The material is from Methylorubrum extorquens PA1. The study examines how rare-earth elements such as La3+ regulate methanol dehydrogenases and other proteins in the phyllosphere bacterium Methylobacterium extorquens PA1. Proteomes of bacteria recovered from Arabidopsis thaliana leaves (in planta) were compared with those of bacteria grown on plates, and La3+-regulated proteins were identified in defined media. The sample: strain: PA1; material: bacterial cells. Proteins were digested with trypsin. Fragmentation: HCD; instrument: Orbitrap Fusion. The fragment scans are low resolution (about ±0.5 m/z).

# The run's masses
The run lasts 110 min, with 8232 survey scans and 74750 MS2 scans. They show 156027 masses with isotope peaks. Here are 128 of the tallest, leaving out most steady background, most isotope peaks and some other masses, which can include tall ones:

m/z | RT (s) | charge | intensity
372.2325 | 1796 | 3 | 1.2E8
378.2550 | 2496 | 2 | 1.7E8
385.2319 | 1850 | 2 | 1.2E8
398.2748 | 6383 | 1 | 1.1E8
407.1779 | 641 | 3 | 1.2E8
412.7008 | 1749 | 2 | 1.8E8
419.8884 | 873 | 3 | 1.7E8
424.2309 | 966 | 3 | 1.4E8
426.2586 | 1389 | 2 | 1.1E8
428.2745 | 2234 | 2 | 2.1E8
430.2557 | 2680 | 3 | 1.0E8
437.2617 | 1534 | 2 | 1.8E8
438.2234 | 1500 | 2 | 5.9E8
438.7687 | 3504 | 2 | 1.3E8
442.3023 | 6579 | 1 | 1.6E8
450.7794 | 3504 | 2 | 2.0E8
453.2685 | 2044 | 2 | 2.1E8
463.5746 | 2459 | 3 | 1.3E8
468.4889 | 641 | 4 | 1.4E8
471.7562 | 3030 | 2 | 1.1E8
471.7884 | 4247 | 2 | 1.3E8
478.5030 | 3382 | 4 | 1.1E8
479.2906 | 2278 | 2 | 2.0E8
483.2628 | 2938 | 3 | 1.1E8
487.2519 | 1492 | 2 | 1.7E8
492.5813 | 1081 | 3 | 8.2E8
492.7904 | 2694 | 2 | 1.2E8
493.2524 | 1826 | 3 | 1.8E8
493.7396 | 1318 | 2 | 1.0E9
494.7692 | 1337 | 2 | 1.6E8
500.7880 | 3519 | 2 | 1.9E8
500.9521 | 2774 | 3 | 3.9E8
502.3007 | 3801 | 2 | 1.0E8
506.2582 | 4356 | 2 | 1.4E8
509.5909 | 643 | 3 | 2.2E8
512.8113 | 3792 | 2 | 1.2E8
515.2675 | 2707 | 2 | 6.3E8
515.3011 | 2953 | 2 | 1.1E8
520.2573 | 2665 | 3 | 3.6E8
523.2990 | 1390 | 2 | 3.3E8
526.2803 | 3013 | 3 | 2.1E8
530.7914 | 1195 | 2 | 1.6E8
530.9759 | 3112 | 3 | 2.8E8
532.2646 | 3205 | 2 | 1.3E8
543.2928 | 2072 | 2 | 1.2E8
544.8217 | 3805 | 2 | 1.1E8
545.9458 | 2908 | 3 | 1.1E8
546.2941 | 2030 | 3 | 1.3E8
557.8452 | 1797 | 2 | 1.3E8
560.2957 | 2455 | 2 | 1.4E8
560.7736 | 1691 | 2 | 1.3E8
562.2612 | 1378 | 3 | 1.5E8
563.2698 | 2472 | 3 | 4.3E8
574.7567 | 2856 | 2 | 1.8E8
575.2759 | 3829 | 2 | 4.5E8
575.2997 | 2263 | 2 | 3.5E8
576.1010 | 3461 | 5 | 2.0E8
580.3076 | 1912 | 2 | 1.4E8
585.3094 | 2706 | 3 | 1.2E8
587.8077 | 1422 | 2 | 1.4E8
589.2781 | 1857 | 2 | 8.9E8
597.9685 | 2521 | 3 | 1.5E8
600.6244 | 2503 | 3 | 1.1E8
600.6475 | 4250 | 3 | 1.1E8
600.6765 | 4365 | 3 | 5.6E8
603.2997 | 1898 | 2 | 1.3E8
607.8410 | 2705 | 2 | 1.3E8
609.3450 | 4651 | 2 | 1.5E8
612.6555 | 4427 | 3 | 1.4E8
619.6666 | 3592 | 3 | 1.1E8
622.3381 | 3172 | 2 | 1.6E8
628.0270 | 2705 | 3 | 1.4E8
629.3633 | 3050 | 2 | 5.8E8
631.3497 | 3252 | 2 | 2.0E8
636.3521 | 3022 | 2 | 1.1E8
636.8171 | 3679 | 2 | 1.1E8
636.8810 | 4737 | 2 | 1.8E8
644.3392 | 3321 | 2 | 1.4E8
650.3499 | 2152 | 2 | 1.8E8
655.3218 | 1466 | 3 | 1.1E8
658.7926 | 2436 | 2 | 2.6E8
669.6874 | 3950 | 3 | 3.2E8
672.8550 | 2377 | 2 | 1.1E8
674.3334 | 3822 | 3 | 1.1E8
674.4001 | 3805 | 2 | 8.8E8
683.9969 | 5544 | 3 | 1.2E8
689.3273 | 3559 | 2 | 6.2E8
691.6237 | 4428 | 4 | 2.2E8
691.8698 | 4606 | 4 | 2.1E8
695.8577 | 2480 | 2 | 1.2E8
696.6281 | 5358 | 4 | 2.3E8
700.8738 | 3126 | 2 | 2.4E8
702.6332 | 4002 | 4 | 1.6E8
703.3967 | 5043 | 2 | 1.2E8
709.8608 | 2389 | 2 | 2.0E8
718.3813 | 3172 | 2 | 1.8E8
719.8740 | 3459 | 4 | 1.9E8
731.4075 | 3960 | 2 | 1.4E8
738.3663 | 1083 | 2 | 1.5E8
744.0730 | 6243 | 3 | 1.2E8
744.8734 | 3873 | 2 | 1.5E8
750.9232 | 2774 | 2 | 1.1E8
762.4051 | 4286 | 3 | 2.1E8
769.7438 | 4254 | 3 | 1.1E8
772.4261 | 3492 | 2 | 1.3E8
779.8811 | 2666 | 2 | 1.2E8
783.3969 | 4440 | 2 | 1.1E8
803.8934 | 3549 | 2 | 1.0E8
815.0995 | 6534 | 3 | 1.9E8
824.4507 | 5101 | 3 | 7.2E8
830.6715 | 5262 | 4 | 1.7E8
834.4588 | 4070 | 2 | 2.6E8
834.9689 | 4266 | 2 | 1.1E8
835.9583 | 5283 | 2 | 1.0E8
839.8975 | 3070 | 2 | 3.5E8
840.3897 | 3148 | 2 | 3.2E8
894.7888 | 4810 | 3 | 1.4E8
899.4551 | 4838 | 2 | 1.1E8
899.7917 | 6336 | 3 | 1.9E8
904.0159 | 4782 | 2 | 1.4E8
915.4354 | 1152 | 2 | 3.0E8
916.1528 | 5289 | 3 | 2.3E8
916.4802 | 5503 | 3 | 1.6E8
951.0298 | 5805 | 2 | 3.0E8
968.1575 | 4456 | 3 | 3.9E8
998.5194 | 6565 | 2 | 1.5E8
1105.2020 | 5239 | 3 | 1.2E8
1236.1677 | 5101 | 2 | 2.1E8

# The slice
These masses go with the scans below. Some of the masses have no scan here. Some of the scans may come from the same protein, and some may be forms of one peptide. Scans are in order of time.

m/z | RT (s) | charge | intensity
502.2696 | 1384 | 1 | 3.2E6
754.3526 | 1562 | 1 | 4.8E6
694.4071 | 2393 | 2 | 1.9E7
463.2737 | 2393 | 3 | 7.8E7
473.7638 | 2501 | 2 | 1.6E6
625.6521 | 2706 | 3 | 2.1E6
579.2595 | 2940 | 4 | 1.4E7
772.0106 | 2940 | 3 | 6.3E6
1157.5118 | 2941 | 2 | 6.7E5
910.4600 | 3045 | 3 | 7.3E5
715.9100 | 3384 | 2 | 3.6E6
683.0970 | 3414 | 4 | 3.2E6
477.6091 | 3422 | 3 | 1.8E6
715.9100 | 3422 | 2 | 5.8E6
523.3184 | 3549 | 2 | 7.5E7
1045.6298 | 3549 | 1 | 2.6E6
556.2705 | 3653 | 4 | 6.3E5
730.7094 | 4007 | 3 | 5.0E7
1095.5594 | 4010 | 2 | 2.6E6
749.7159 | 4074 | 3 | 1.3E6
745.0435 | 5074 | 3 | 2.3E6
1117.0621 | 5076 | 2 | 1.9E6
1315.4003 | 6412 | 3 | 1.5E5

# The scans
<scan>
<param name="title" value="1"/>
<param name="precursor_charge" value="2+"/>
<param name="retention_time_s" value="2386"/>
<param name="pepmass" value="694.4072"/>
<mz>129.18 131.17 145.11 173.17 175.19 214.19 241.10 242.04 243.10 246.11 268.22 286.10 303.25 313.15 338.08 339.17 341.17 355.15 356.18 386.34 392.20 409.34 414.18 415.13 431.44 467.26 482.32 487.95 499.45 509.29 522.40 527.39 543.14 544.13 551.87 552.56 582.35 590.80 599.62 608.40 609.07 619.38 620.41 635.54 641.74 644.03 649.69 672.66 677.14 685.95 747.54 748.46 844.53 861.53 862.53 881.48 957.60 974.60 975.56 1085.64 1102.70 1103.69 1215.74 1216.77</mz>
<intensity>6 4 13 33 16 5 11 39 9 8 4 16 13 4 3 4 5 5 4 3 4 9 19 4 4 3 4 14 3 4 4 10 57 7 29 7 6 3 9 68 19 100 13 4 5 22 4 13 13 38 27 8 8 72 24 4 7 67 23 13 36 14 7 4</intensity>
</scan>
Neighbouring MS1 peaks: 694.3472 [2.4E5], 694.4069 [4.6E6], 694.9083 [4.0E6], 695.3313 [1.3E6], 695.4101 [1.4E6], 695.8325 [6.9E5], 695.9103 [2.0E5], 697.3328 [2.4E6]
Best match: TALQLNKPIYAR
How sure: 99%
Source protein: S-adenosylmethionine synthase (metK, A9W731, Methylorubrum extorquens)
Ion assignments:
- 145.11: a2
- 173.17: b2
- 175.19: y1
- 246.11: y2
- 268.22: b3-H2O
- 286.10: b3
- 386.34: a4
- 392.20: y3-NH3
- 409.34: y3
- 414.18: b4
- 415.13: b4 13C
- 431.44: y7²⁺
- 487.95: y8²⁺
- 499.45: a5
- 509.29: b5-H2O
- 522.40: y4
- 527.39: b5
- 551.87: y9²⁺
- 608.40: y10²⁺
- 619.38: y5
- 620.41: y5 13C
- 644.03: y11²⁺
- 747.54: y6
- 748.46: y6 13C
- 844.53: y7-NH3
- 861.53: y7
- 862.53: y7 13C
- 957.60: y8-NH3
- 974.60: y8
- 975.56: y8 13C
- 1085.64: y9-NH3
- 1102.70: y9
- 1103.69: y9 13C
- 1215.74: y10
- 1216.77: y10 13C

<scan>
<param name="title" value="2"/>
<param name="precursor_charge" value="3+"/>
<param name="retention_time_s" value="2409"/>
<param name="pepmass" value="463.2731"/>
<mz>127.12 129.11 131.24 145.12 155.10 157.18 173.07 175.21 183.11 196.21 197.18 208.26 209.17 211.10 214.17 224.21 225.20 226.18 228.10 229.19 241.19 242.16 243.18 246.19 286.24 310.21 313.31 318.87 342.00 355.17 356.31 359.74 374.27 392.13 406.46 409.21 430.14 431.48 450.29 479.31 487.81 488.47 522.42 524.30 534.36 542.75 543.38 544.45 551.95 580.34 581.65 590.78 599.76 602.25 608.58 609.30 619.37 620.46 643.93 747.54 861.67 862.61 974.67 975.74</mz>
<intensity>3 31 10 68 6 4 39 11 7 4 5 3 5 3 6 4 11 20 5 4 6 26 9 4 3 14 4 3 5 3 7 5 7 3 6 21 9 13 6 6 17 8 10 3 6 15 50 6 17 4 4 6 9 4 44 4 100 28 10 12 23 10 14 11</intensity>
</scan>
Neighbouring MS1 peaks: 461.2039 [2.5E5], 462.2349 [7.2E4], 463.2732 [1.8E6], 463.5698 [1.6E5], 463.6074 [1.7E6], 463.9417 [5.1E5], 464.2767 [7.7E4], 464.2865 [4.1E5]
The same neutral mass as scan 1, at another charge and at about the same time. Recurring here: that scan's y6, y7, y7²⁺, y8, y8²⁺, y9²⁺, y10²⁺ and y11²⁺.
Best match: TALQLNKPIYAR
How sure: 99%
Source protein: S-adenosylmethionine synthase (metK, A9W731, Methylorubrum extorquens)
Ion assignments:
- 145.12: a2
- 155.10: b2-H2O
- 157.18: y1-H2O
- 173.07: b2
- 175.21: y1
- 246.19: y2
- 286.24: b3
- 310.21: y5²⁺
- 374.27: y6²⁺
- 409.21: y3
- 431.48: y7²⁺
- 487.81: y8²⁺
- 522.42: y4
- 551.95: y9²⁺
- 608.58: y10²⁺
- 619.37: y5
- 620.46: y5 13C
- 643.93: y11²⁺
- 747.54: y6
- 861.67: y7
- 862.61: y7 13C
- 974.67: y8

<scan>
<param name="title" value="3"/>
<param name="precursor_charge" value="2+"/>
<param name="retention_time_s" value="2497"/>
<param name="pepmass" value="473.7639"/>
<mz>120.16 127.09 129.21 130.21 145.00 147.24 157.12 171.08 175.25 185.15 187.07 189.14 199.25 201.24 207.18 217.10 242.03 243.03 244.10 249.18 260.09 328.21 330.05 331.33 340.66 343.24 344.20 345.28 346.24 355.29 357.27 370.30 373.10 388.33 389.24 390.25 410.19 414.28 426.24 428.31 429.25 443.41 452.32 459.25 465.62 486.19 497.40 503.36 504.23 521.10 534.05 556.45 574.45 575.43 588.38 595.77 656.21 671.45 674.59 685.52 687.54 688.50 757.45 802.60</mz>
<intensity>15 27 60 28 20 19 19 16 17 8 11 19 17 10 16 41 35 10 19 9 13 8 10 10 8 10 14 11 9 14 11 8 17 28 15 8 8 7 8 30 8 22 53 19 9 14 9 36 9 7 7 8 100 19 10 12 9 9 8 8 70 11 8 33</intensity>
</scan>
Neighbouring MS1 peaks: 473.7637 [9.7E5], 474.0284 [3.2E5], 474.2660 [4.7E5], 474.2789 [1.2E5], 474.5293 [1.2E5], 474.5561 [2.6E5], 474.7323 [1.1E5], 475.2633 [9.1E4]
Best match: [Carbamyl]-TDLADKLK
How sure: 85%
Close rivals: other (prob. 15%)
Source protein: S-adenosylmethionine synthase (metK, A9W731, Methylorubrum extorquens)
Ion assignments:
- 129.21: y1-H2O
- 145.00: b1
- 147.24: y1
- 242.03: b2-H2O or y2-H2O
- 260.09: b2 or y2
- 355.29: b3-H2O
- 370.30: y3-H2O
- 373.10: b3
- 388.33: y3
- 426.24: b4-H2O
- 503.36: y4
- 504.23: y4 13C
- 556.45: y5-H2O
- 574.45: y5
- 575.43: y5 13C
- 687.54: y6
- 688.50: y6 13C
- 802.60: y7

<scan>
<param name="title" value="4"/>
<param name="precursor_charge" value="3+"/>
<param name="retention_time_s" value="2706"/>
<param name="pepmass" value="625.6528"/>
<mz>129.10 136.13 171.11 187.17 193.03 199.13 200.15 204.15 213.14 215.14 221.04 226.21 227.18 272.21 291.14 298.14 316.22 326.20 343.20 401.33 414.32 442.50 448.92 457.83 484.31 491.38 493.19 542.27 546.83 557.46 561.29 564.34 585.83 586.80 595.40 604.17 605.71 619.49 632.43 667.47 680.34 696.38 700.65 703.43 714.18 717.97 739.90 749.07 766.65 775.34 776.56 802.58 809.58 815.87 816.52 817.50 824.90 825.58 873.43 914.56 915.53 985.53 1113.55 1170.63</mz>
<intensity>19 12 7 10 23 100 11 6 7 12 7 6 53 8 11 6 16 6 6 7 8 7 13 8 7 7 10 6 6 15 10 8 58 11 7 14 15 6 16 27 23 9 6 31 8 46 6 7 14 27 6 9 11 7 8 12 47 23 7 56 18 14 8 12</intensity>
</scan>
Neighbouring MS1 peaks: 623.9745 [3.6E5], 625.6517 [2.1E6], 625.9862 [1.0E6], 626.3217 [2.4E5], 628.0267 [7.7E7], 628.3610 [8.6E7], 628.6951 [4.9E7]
Best match: IIVDTYGGAAPHGGGAFSGK
How sure: 99%
Source protein: S-adenosylmethionine synthase (metK, A9W731, Methylorubrum extorquens)
Ion assignments:
- 129.10: y1-H2O
- 136.13: Y immonium
- 187.17: y2-NH3
- 199.13: a2
- 204.15: y2
- 227.18: b2
- 291.14: y3
- 326.20: b3
- 448.92: y10-H2O²⁺
- 457.83: y10²⁺
- 484.31: y11-H2O²⁺
- 491.38: y5-H2O
- 493.19: y11²⁺
- 542.27: b5
- 557.46: y13²⁺
- 585.83: y14²⁺
- 667.47: y15²⁺
- 680.34: y8
- 717.97: y16²⁺
- 775.34: y17²⁺
- 817.50: y9
- 824.90: y18²⁺
- 914.56: y10
- 915.53: y10 13C
- 985.53: y11
- 1113.55: y13
- 1170.63: y14

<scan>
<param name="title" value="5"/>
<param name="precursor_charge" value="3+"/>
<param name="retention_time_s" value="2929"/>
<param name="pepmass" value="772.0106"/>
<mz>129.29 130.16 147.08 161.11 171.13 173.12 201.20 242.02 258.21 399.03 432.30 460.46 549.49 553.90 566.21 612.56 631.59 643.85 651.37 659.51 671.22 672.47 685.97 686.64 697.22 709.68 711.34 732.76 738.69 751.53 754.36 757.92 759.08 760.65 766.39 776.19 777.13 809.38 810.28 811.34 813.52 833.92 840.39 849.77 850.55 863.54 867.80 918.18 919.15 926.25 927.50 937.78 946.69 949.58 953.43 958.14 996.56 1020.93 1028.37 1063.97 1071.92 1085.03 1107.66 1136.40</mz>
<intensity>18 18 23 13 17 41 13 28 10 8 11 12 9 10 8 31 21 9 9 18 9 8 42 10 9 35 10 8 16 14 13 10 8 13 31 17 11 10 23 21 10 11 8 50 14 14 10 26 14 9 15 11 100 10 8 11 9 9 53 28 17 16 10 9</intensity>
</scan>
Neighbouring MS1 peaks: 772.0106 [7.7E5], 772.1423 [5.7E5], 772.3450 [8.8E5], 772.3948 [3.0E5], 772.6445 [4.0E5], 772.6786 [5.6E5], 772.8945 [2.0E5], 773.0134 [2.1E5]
Best match: TSAYGHFGREPDADGGFSWEK
How sure: 99%
Source protein: S-adenosylmethionine synthase (metK, A9W731, Methylorubrum extorquens)
Ion assignments:
- 147.08: y1
- 161.11: a2
- 171.13: b2-H2O
- 242.02: b3-H2O
- 258.21: y2-H2O
- 553.90: b10²⁺
- 612.56: y16³⁺
- 631.59: y17³⁺
- 685.97: y18³⁺
- 709.68: y19³⁺
- 766.39: precursor-H2O³⁺
- 776.19: y14²⁺
- 810.28: y7
- 849.77: y15²⁺
- 918.18: y16²⁺ or b18-H2O²⁺
- 946.69: y17²⁺
- 996.56: y9
- 1028.37: y18²⁺
- 1063.97: y19²⁺

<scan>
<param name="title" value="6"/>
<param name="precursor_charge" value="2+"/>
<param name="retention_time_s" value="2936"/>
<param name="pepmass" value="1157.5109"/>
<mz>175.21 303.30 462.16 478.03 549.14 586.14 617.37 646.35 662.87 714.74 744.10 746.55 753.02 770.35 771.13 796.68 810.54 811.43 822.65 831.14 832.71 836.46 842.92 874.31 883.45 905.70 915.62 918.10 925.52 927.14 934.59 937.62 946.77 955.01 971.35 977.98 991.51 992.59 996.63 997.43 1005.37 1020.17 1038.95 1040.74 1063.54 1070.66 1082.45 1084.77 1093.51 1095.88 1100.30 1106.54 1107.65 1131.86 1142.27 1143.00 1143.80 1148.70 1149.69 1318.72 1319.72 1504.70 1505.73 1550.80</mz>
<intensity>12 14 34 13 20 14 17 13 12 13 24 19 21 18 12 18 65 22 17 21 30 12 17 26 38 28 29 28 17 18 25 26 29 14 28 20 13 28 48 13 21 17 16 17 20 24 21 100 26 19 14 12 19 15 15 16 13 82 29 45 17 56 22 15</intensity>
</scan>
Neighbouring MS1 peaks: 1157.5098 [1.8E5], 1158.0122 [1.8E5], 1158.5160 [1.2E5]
Same neutral mass as scan 5, in a different charge state and at about the same time. The peaks in common include that scan's y7, y9, y17²⁺ and y19²⁺.
Best match: TSAYGHFGREPDADGGFSWEK
How sure: 99%
Source protein: S-adenosylmethionine synthase (metK, A9W731, Methylorubrum extorquens)
Ion assignments:
- 462.16: y3
- 549.14: y4
- 617.37: b6
- 746.55: b7-H2O
- 810.54: y7
- 811.43: y7 13C
- 883.45: b17²⁺
- 918.10: y16²⁺ or b18-H2O²⁺
- 925.52: y8
- 927.14: b18²⁺
- 946.77: y17²⁺
- 996.63: y9
- 997.43: y9 13C
- 1063.54: y19²⁺
- 1084.77: b20²⁺
- 1093.51: y10-H2O
- 1106.54: b10
- 1148.70: precursor-H2O²⁺
- 1318.72: b12
- 1319.72: b12 13C
- 1504.70: b14
- 1505.73: b14 13C
- 1550.80: y14

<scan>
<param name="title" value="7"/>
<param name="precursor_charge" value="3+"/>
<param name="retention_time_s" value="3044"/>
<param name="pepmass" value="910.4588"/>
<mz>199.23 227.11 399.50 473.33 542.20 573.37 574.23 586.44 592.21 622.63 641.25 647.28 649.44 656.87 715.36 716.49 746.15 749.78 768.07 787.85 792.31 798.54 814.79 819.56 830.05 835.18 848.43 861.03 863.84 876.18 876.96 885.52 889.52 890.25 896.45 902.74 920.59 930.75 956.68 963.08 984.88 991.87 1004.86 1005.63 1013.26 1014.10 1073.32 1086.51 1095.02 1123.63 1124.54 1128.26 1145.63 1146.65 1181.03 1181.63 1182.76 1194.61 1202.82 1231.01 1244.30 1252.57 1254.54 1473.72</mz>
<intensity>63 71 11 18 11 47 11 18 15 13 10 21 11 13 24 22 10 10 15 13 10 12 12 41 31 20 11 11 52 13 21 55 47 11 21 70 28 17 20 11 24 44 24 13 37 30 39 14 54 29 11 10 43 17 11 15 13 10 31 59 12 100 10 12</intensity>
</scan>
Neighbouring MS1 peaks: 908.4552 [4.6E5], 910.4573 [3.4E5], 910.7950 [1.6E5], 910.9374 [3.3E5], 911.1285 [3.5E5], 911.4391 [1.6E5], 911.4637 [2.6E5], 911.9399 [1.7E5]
Relative to scan 4, the neutral mass is about 854.42 Da heavier. The peaks in common include that scan's b2 and b5. Shifted by that mass, divided by the ion's charge: that scan's y3 to 1145.63 (y10 here), y11²⁺ to 920.59 (y18²⁺ here), y13²⁺ to 984.88 (y20²⁺ here), y14²⁺ to 1013.26 (y21²⁺ here), y15²⁺ to 1095.02 (y22²⁺ here).
Best match: IIVDTYGGAAPHGGGAFSGK[Carbamyl]DPTKVDR
How sure: 75%
Close rivals: other (prob. 25%)
Source protein: S-adenosylmethionine synthase (metK, A9W731, Methylorubrum extorquens), if the peptide is right
Ion assignments:
- 199.23: a2
- 227.11: b2
- 542.20: b5
- 573.37: y10²⁺
- 656.87: y20³⁺
- 715.36: y6
- 768.07: y15²⁺
- 819.56: b8
- 835.18: y25³⁺
- 890.25: b9
- 920.59: y18²⁺
- 984.88: y20²⁺
- 1013.26: y21²⁺
- 1095.02: y22²⁺
- 1145.63: y10
- 1146.65: y10 13C
- 1202.82: y24²⁺
- 1252.57: b13 or y25²⁺

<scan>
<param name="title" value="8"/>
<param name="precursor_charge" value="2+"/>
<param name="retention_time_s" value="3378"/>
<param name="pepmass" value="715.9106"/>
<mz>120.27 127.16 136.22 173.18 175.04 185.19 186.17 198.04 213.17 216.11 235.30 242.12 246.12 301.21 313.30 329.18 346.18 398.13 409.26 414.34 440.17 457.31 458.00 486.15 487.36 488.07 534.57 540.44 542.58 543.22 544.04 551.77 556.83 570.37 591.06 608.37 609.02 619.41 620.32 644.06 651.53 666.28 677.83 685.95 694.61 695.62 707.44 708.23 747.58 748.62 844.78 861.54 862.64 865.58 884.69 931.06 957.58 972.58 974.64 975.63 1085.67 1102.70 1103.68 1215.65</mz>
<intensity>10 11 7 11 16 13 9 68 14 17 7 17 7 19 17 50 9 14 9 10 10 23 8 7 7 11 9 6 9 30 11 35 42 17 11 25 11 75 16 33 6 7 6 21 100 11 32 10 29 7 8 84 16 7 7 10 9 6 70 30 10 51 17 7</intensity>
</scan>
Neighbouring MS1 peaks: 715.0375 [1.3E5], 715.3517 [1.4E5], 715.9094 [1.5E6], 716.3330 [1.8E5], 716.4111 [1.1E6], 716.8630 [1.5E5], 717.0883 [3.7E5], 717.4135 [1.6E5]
Compared with scan 1, this peptide measures about 43.01 Da heavier. Recurring here: that scan's y7, y8, y8²⁺, y9, y9²⁺, y10, y10²⁺ and y11²⁺. Moved by the same mass: that scan's b2 to 216.11, b3 to 329.18, b4 to 457.31, b5 to 570.37.
Best match: [Carbamyl]-TALQLNKPIYAR
How sure: 90%
Source protein: S-adenosylmethionine synthase (metK, A9W731, Methylorubrum extorquens)
Ion assignments:
- 136.22: Y immonium
- 175.04: y1
- 216.11: b2
- 246.12: y2
- 301.21: a3
- 329.18: b3
- 409.26: y3
- 440.17: b4-NH3
- 457.31: b4
- 488.07: y8²⁺
- 551.77: y9²⁺
- 570.37: b5
- 608.37: y10²⁺
- 619.41: y5
- 620.32: y5 13C
- 644.06: y11²⁺
- 666.28: b6-H2O
- 747.58: y6
- 748.62: y6 13C
- 861.54: y7
- 862.64: y7 13C
- 957.58: y8-NH3
- 974.64: y8
- 975.63: y8 13C
- 1085.67: y9-NH3
- 1102.70: y9
- 1103.68: y9 13C
- 1215.65: y10

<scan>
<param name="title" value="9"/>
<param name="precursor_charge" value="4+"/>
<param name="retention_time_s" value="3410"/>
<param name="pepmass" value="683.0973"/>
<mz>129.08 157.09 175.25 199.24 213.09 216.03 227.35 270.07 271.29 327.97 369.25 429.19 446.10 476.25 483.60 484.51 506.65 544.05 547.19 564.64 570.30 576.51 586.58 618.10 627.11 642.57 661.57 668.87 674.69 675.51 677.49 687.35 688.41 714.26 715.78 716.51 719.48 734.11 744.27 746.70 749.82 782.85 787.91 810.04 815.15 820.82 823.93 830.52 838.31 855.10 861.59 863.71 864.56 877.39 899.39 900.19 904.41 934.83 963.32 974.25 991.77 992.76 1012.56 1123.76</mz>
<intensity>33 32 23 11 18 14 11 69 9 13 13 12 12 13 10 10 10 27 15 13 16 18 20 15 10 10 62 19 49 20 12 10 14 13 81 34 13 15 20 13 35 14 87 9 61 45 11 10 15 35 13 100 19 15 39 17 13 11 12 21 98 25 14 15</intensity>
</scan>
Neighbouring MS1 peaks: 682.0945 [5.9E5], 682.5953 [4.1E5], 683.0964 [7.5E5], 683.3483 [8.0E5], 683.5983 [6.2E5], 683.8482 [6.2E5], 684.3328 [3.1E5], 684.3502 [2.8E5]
Best match: [Carbamyl]-IIVDTYGGAAPHGGGAFSGKDPTKVDR
How sure: 85%
Close rivals: other (prob. 15%)
Source protein: S-adenosylmethionine synthase (metK, A9W731, Methylorubrum extorquens)
Ion assignments:
- 129.08: a1
- 157.09: b1
- 175.25: y1
- 270.07: b2
- 369.25: b3
- 642.57: y20³⁺
- 661.57: y21³⁺
- 715.78: y22³⁺ or y6
- 746.70: y15²⁺
- 749.82: y23³⁺
- 787.91: y24³⁺
- 815.15: y16²⁺
- 820.82: y25³⁺
- 830.52: y7
- 863.71: y17²⁺
- 899.39: y18²⁺
- 934.83: y19²⁺
- 963.32: y20²⁺
- 991.77: y21²⁺
- 1123.76: y23²⁺

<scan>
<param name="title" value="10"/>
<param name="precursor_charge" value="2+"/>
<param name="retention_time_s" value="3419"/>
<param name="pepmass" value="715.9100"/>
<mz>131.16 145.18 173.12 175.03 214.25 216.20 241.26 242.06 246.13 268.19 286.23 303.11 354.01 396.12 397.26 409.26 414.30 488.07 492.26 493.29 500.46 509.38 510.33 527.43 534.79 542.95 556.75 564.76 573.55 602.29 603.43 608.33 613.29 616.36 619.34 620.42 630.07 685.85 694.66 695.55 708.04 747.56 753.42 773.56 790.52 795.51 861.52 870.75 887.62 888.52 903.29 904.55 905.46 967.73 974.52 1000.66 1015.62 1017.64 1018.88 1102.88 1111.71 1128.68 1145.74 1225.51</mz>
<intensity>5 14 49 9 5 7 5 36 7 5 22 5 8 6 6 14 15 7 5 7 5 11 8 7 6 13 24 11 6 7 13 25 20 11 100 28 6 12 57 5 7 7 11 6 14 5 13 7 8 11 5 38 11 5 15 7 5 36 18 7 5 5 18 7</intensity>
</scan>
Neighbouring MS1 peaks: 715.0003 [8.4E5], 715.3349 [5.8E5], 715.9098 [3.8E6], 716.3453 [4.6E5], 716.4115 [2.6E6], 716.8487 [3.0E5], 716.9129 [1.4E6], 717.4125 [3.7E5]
Same precursor as scan 8. A modification may sit on another residue here, which would move the fragments between the two sites. The peaks in common include scan 8's y1, y2, y3 and y5.
Best match: TALQLNK[Carbamyl]PIYAR
How sure: 90%
Source protein: S-adenosylmethionine synthase (metK, A9W731, Methylorubrum extorquens)
Ion assignments:
- 145.18: a2
- 173.12: b2
- 175.03: y1
- 246.13: y2
- 268.19: b3-H2O
- 286.23: b3
- 397.26: b4-NH3
- 409.26: y3
- 414.30: b4
- 509.38: b5-H2O
- 527.43: b5
- 573.55: y9²⁺
- 602.29: y5-NH3
- 619.34: y5
- 620.42: y5 13C
- 630.07: y10²⁺
- 773.56: y6-NH3
- 790.52: y6
- 795.51: b7-NH3
- 904.55: y7
- 905.46: y7 13C
- 1000.66: y8-NH3
- 1017.64: y8
- 1128.68: y9-NH3
- 1145.74: y9

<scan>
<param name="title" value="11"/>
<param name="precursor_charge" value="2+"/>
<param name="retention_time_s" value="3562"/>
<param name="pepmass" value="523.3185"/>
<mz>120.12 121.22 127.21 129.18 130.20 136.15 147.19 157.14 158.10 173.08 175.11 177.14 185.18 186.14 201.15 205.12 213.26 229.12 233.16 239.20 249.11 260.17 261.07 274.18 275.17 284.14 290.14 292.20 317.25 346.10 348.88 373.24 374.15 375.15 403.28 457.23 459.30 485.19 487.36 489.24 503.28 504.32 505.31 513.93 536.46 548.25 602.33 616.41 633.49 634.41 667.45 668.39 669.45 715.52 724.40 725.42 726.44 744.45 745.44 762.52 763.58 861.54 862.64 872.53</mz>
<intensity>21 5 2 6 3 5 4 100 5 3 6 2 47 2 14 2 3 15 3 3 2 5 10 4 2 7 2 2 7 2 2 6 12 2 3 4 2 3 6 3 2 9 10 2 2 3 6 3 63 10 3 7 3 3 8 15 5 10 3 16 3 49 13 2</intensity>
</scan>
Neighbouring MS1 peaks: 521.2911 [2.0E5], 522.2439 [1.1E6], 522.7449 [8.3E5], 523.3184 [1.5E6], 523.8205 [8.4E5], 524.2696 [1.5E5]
Best match: AIVEPYILK
How sure: 99%
Source protein: S-adenosylmethionine synthase (metK, A9W731, Methylorubrum extorquens)
Ion assignments:
- 129.18: y1-H2O
- 136.15: Y immonium
- 147.19: y1
- 157.14: a2
- 185.18: b2
- 260.17: y2
- 284.14: b3
- 373.24: y3
- 536.46: y4
- 616.41: y5-NH3
- 633.49: y5
- 634.41: y5 13C
- 744.45: y6-H2O
- 762.52: y6
- 763.58: y6 13C
- 861.54: y7
- 862.64: y7 13C

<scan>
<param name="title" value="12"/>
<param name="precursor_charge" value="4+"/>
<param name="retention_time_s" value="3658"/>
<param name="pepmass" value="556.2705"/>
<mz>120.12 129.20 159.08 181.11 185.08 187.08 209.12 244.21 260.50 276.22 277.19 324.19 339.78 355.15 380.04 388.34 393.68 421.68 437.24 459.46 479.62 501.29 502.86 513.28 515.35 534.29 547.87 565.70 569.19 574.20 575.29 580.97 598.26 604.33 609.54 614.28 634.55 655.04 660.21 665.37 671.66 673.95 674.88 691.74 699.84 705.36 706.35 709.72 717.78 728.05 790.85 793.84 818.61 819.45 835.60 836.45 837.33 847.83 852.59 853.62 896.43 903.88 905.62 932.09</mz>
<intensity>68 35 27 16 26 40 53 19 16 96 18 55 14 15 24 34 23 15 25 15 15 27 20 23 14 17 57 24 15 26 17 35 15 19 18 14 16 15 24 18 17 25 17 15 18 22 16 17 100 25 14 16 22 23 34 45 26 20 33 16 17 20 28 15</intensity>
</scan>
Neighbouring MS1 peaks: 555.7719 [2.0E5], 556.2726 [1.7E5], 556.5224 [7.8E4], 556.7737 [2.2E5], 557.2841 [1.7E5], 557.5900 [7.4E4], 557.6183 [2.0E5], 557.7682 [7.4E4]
Best match: EPDADGGFSWEKTDLADKLK
How sure: 99%
Source protein: S-adenosylmethionine synthase (metK, A9W731, Methylorubrum extorquens)
Ion assignments:
- 120.12: F immonium
- 129.20: y1-H2O
- 159.08: W immonium
- 209.12: b2-H2O
- 324.19: b3-H2O
- 388.34: y3
- 574.20: y5
- 580.97: y10²⁺
- 660.21: b12²⁺ or y18-H2O³⁺
- 673.95: y11²⁺
- 717.78: y12²⁺
- 790.85: y13²⁺
- 819.45: y14²⁺
- 847.83: y15²⁺
- 905.62: y16²⁺

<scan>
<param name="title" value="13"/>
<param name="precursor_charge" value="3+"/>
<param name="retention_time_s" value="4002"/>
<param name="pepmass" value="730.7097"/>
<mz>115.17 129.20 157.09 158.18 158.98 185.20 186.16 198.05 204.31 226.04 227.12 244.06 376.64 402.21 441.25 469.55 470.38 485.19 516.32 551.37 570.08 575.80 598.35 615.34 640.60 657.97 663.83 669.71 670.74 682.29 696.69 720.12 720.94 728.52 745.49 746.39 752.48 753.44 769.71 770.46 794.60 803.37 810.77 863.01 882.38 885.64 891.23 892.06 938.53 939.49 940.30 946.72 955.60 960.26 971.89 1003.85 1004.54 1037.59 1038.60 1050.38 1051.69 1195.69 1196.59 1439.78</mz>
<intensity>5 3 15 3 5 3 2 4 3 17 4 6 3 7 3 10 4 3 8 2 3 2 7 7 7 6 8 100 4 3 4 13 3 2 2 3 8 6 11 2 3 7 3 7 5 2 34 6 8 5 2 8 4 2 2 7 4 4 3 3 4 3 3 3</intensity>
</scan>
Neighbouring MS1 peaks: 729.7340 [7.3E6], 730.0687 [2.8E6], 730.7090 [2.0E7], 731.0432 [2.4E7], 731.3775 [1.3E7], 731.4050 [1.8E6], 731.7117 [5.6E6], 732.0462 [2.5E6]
Best match: ALPQGWVNEGTVWHVNPTGK
How sure: 99%
Source protein: S-adenosylmethionine synthase (metK, A9W731, Methylorubrum extorquens)
Ion assignments:
- 129.20: y1-H2O
- 157.09: a2
- 185.20: b2
- 204.31: y2
- 402.21: y4
- 469.55: y8²⁺
- 516.32: y5
- 570.08: y10²⁺
- 615.34: y6
- 669.71: y18³⁺
- 720.12: y13²⁺ or b13²⁺
- 752.48: y7 or b7
- 769.71: y14²⁺
- 891.23: y16²⁺
- 938.53: y8
- 939.49: y8 13C
- 946.72: y17-NH3²⁺
- 1037.59: y9
- 1195.69: y11
- 1196.59: y11 13C

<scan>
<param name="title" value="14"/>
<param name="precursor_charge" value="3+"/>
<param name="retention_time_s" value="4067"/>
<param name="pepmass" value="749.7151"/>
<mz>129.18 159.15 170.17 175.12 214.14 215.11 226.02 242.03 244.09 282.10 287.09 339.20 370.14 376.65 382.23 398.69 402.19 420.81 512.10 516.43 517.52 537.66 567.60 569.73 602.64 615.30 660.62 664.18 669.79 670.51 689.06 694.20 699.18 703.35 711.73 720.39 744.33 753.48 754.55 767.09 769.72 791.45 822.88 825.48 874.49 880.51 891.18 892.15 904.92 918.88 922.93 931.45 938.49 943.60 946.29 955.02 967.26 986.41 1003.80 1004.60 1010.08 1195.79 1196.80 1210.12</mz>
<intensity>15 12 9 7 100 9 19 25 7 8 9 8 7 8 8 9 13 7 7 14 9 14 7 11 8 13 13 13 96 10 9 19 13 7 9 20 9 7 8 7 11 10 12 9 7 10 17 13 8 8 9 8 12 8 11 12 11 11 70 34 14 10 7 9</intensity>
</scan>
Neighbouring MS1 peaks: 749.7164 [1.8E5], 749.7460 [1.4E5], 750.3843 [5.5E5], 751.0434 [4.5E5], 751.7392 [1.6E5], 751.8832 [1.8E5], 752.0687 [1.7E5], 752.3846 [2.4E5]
Relative to scan 13, this peptide measures about 57.02 Da heavier. The peaks in common include scan 13's y4, y5, y6, y8, y11, y14²⁺, y16²⁺ and y18³⁺. Shifted by that mass: scan 13's b2 to 242.03.
Best match: [Carbamidomethyl]-ALPQGWVNEGTVWHVNPTGK
How sure: 80%
Close rivals: other (prob. 20%)
Source protein: S-adenosylmethionine synthase (metK, A9W731, Methylorubrum extorquens), if the peptide is right
Ion assignments:
- 129.18: b1 or y1-H2O
- 159.15: W immonium
- 214.14: a2
- 242.03: b2
- 287.09: y3-H2O
- 339.20: b3
- 376.65: y7²⁺
- 402.19: y4
- 516.43: y5
- 615.30: y6
- 669.79: y18³⁺
- 769.72: y14²⁺
- 791.45: b7-H2O
- 891.18: y16²⁺
- 938.49: y8
- 955.02: y17²⁺
- 1003.80: y18²⁺
- 1195.79: y11
- 1196.80: y11 13C

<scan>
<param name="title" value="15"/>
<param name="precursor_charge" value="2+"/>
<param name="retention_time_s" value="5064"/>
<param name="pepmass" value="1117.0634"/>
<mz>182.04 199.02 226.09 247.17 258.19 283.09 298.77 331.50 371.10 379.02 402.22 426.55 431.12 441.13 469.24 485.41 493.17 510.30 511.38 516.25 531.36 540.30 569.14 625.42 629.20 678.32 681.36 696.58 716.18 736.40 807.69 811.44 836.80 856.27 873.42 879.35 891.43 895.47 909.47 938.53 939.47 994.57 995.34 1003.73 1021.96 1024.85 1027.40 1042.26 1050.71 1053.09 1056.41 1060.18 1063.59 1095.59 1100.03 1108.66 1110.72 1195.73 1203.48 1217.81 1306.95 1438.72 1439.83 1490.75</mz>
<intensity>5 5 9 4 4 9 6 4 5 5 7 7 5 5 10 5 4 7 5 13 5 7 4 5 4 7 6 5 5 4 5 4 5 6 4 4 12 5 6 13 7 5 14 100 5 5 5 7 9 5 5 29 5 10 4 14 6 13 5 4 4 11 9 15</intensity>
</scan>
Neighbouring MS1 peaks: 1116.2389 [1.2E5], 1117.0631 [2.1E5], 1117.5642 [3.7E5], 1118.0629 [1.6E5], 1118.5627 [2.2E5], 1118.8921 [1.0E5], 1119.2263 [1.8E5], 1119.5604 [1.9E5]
Compared with scan 13, the neutral mass is about 43.00 Da heavier. Recurring here: scan 13's y4, y5, y8 and y11.
Best match: [Carbamyl]-ALPQGWVNEGTVWHVNPTGK
How sure: 85%
Close rivals: other (prob. 15%)
Source protein: S-adenosylmethionine synthase (metK, A9W731, Methylorubrum extorquens)
Ion assignments:
- 402.22: y4
- 493.17: b5-NH3
- 510.30: b5
- 516.25: y5
- 678.32: b6-H2O
- 891.43: b8-H2O
- 909.47: b8
- 938.53: y8
- 939.47: y8 13C
- 1003.73: y18²⁺
- 1060.18: y19²⁺
- 1095.59: b10
- 1195.73: y11
- 1438.72: y13
- 1439.83: y13 13C

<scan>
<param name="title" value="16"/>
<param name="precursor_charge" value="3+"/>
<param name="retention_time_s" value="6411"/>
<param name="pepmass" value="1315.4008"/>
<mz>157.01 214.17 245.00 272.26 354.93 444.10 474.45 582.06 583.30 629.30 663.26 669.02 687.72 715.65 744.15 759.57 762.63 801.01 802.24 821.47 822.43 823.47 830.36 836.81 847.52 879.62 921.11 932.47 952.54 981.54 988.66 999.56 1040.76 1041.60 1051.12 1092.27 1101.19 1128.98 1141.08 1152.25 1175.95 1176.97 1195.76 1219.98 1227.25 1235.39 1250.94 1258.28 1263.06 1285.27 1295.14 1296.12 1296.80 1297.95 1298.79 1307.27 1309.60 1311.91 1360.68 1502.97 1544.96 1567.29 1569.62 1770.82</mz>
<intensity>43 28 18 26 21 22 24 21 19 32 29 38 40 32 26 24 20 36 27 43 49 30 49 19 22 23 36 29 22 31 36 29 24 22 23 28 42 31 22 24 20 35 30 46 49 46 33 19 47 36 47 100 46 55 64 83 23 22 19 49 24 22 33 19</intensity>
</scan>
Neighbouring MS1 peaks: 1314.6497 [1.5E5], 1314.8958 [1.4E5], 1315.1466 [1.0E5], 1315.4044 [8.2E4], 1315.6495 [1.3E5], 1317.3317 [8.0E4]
Best match: no peptide assigned

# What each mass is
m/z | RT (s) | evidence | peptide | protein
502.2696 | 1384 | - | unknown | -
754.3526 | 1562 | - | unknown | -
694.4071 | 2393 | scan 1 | TALQLNKPIYAR | metK
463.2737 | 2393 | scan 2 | TALQLNKPIYAR | metK
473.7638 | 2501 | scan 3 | [Carbamyl]-TDLADKLK | metK
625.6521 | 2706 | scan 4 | IIVDTYGGAAPHGGGAFSGK | metK
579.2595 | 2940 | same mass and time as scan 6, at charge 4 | TSAYGHFGREPDADGGFSWEK | metK
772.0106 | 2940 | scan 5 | TSAYGHFGREPDADGGFSWEK | metK
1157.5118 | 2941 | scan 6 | TSAYGHFGREPDADGGFSWEK | metK
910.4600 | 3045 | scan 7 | IIVDTYGGAAPHGGGAFSGK[Carbamyl]DPTKVDR (uncertain) | metK, if the peptide is right
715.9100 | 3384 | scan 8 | [Carbamyl]-TALQLNKPIYAR | metK
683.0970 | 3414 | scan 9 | [Carbamyl]-IIVDTYGGAAPHGGGAFSGKDPTKVDR | metK
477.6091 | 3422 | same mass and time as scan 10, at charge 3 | TALQLNK[Carbamyl]PIYAR | metK
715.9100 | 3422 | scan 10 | TALQLNK[Carbamyl]PIYAR | metK
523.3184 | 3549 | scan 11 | AIVEPYILK | metK
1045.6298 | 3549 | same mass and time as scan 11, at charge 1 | AIVEPYILK | metK
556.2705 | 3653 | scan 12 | EPDADGGFSWEKTDLADKLK | metK
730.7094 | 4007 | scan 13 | ALPQGWVNEGTVWHVNPTGK | metK
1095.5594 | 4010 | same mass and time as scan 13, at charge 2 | ALPQGWVNEGTVWHVNPTGK | metK
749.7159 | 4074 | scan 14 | [Carbamidomethyl]-ALPQGWVNEGTVWHVNPTGK (uncertain) | metK, if the peptide is right
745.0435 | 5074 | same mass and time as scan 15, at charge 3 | [Carbamyl]-ALPQGWVNEGTVWHVNPTGK | metK
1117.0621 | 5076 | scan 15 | [Carbamyl]-ALPQGWVNEGTVWHVNPTGK | metK
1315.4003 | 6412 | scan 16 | unknown | -

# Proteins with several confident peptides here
- Scans 1, 2, 3, 4, 5, 6, 8, 9, 10, 11, 12, 13 and 15: 8 peptides of S-adenosylmethionine synthase (metK, A9W731, Methylorubrum extorquens). These scans cover residues 207-235, 252-278 and 348-388 of its 391 residues. Scans 7 and 14 may belong here too.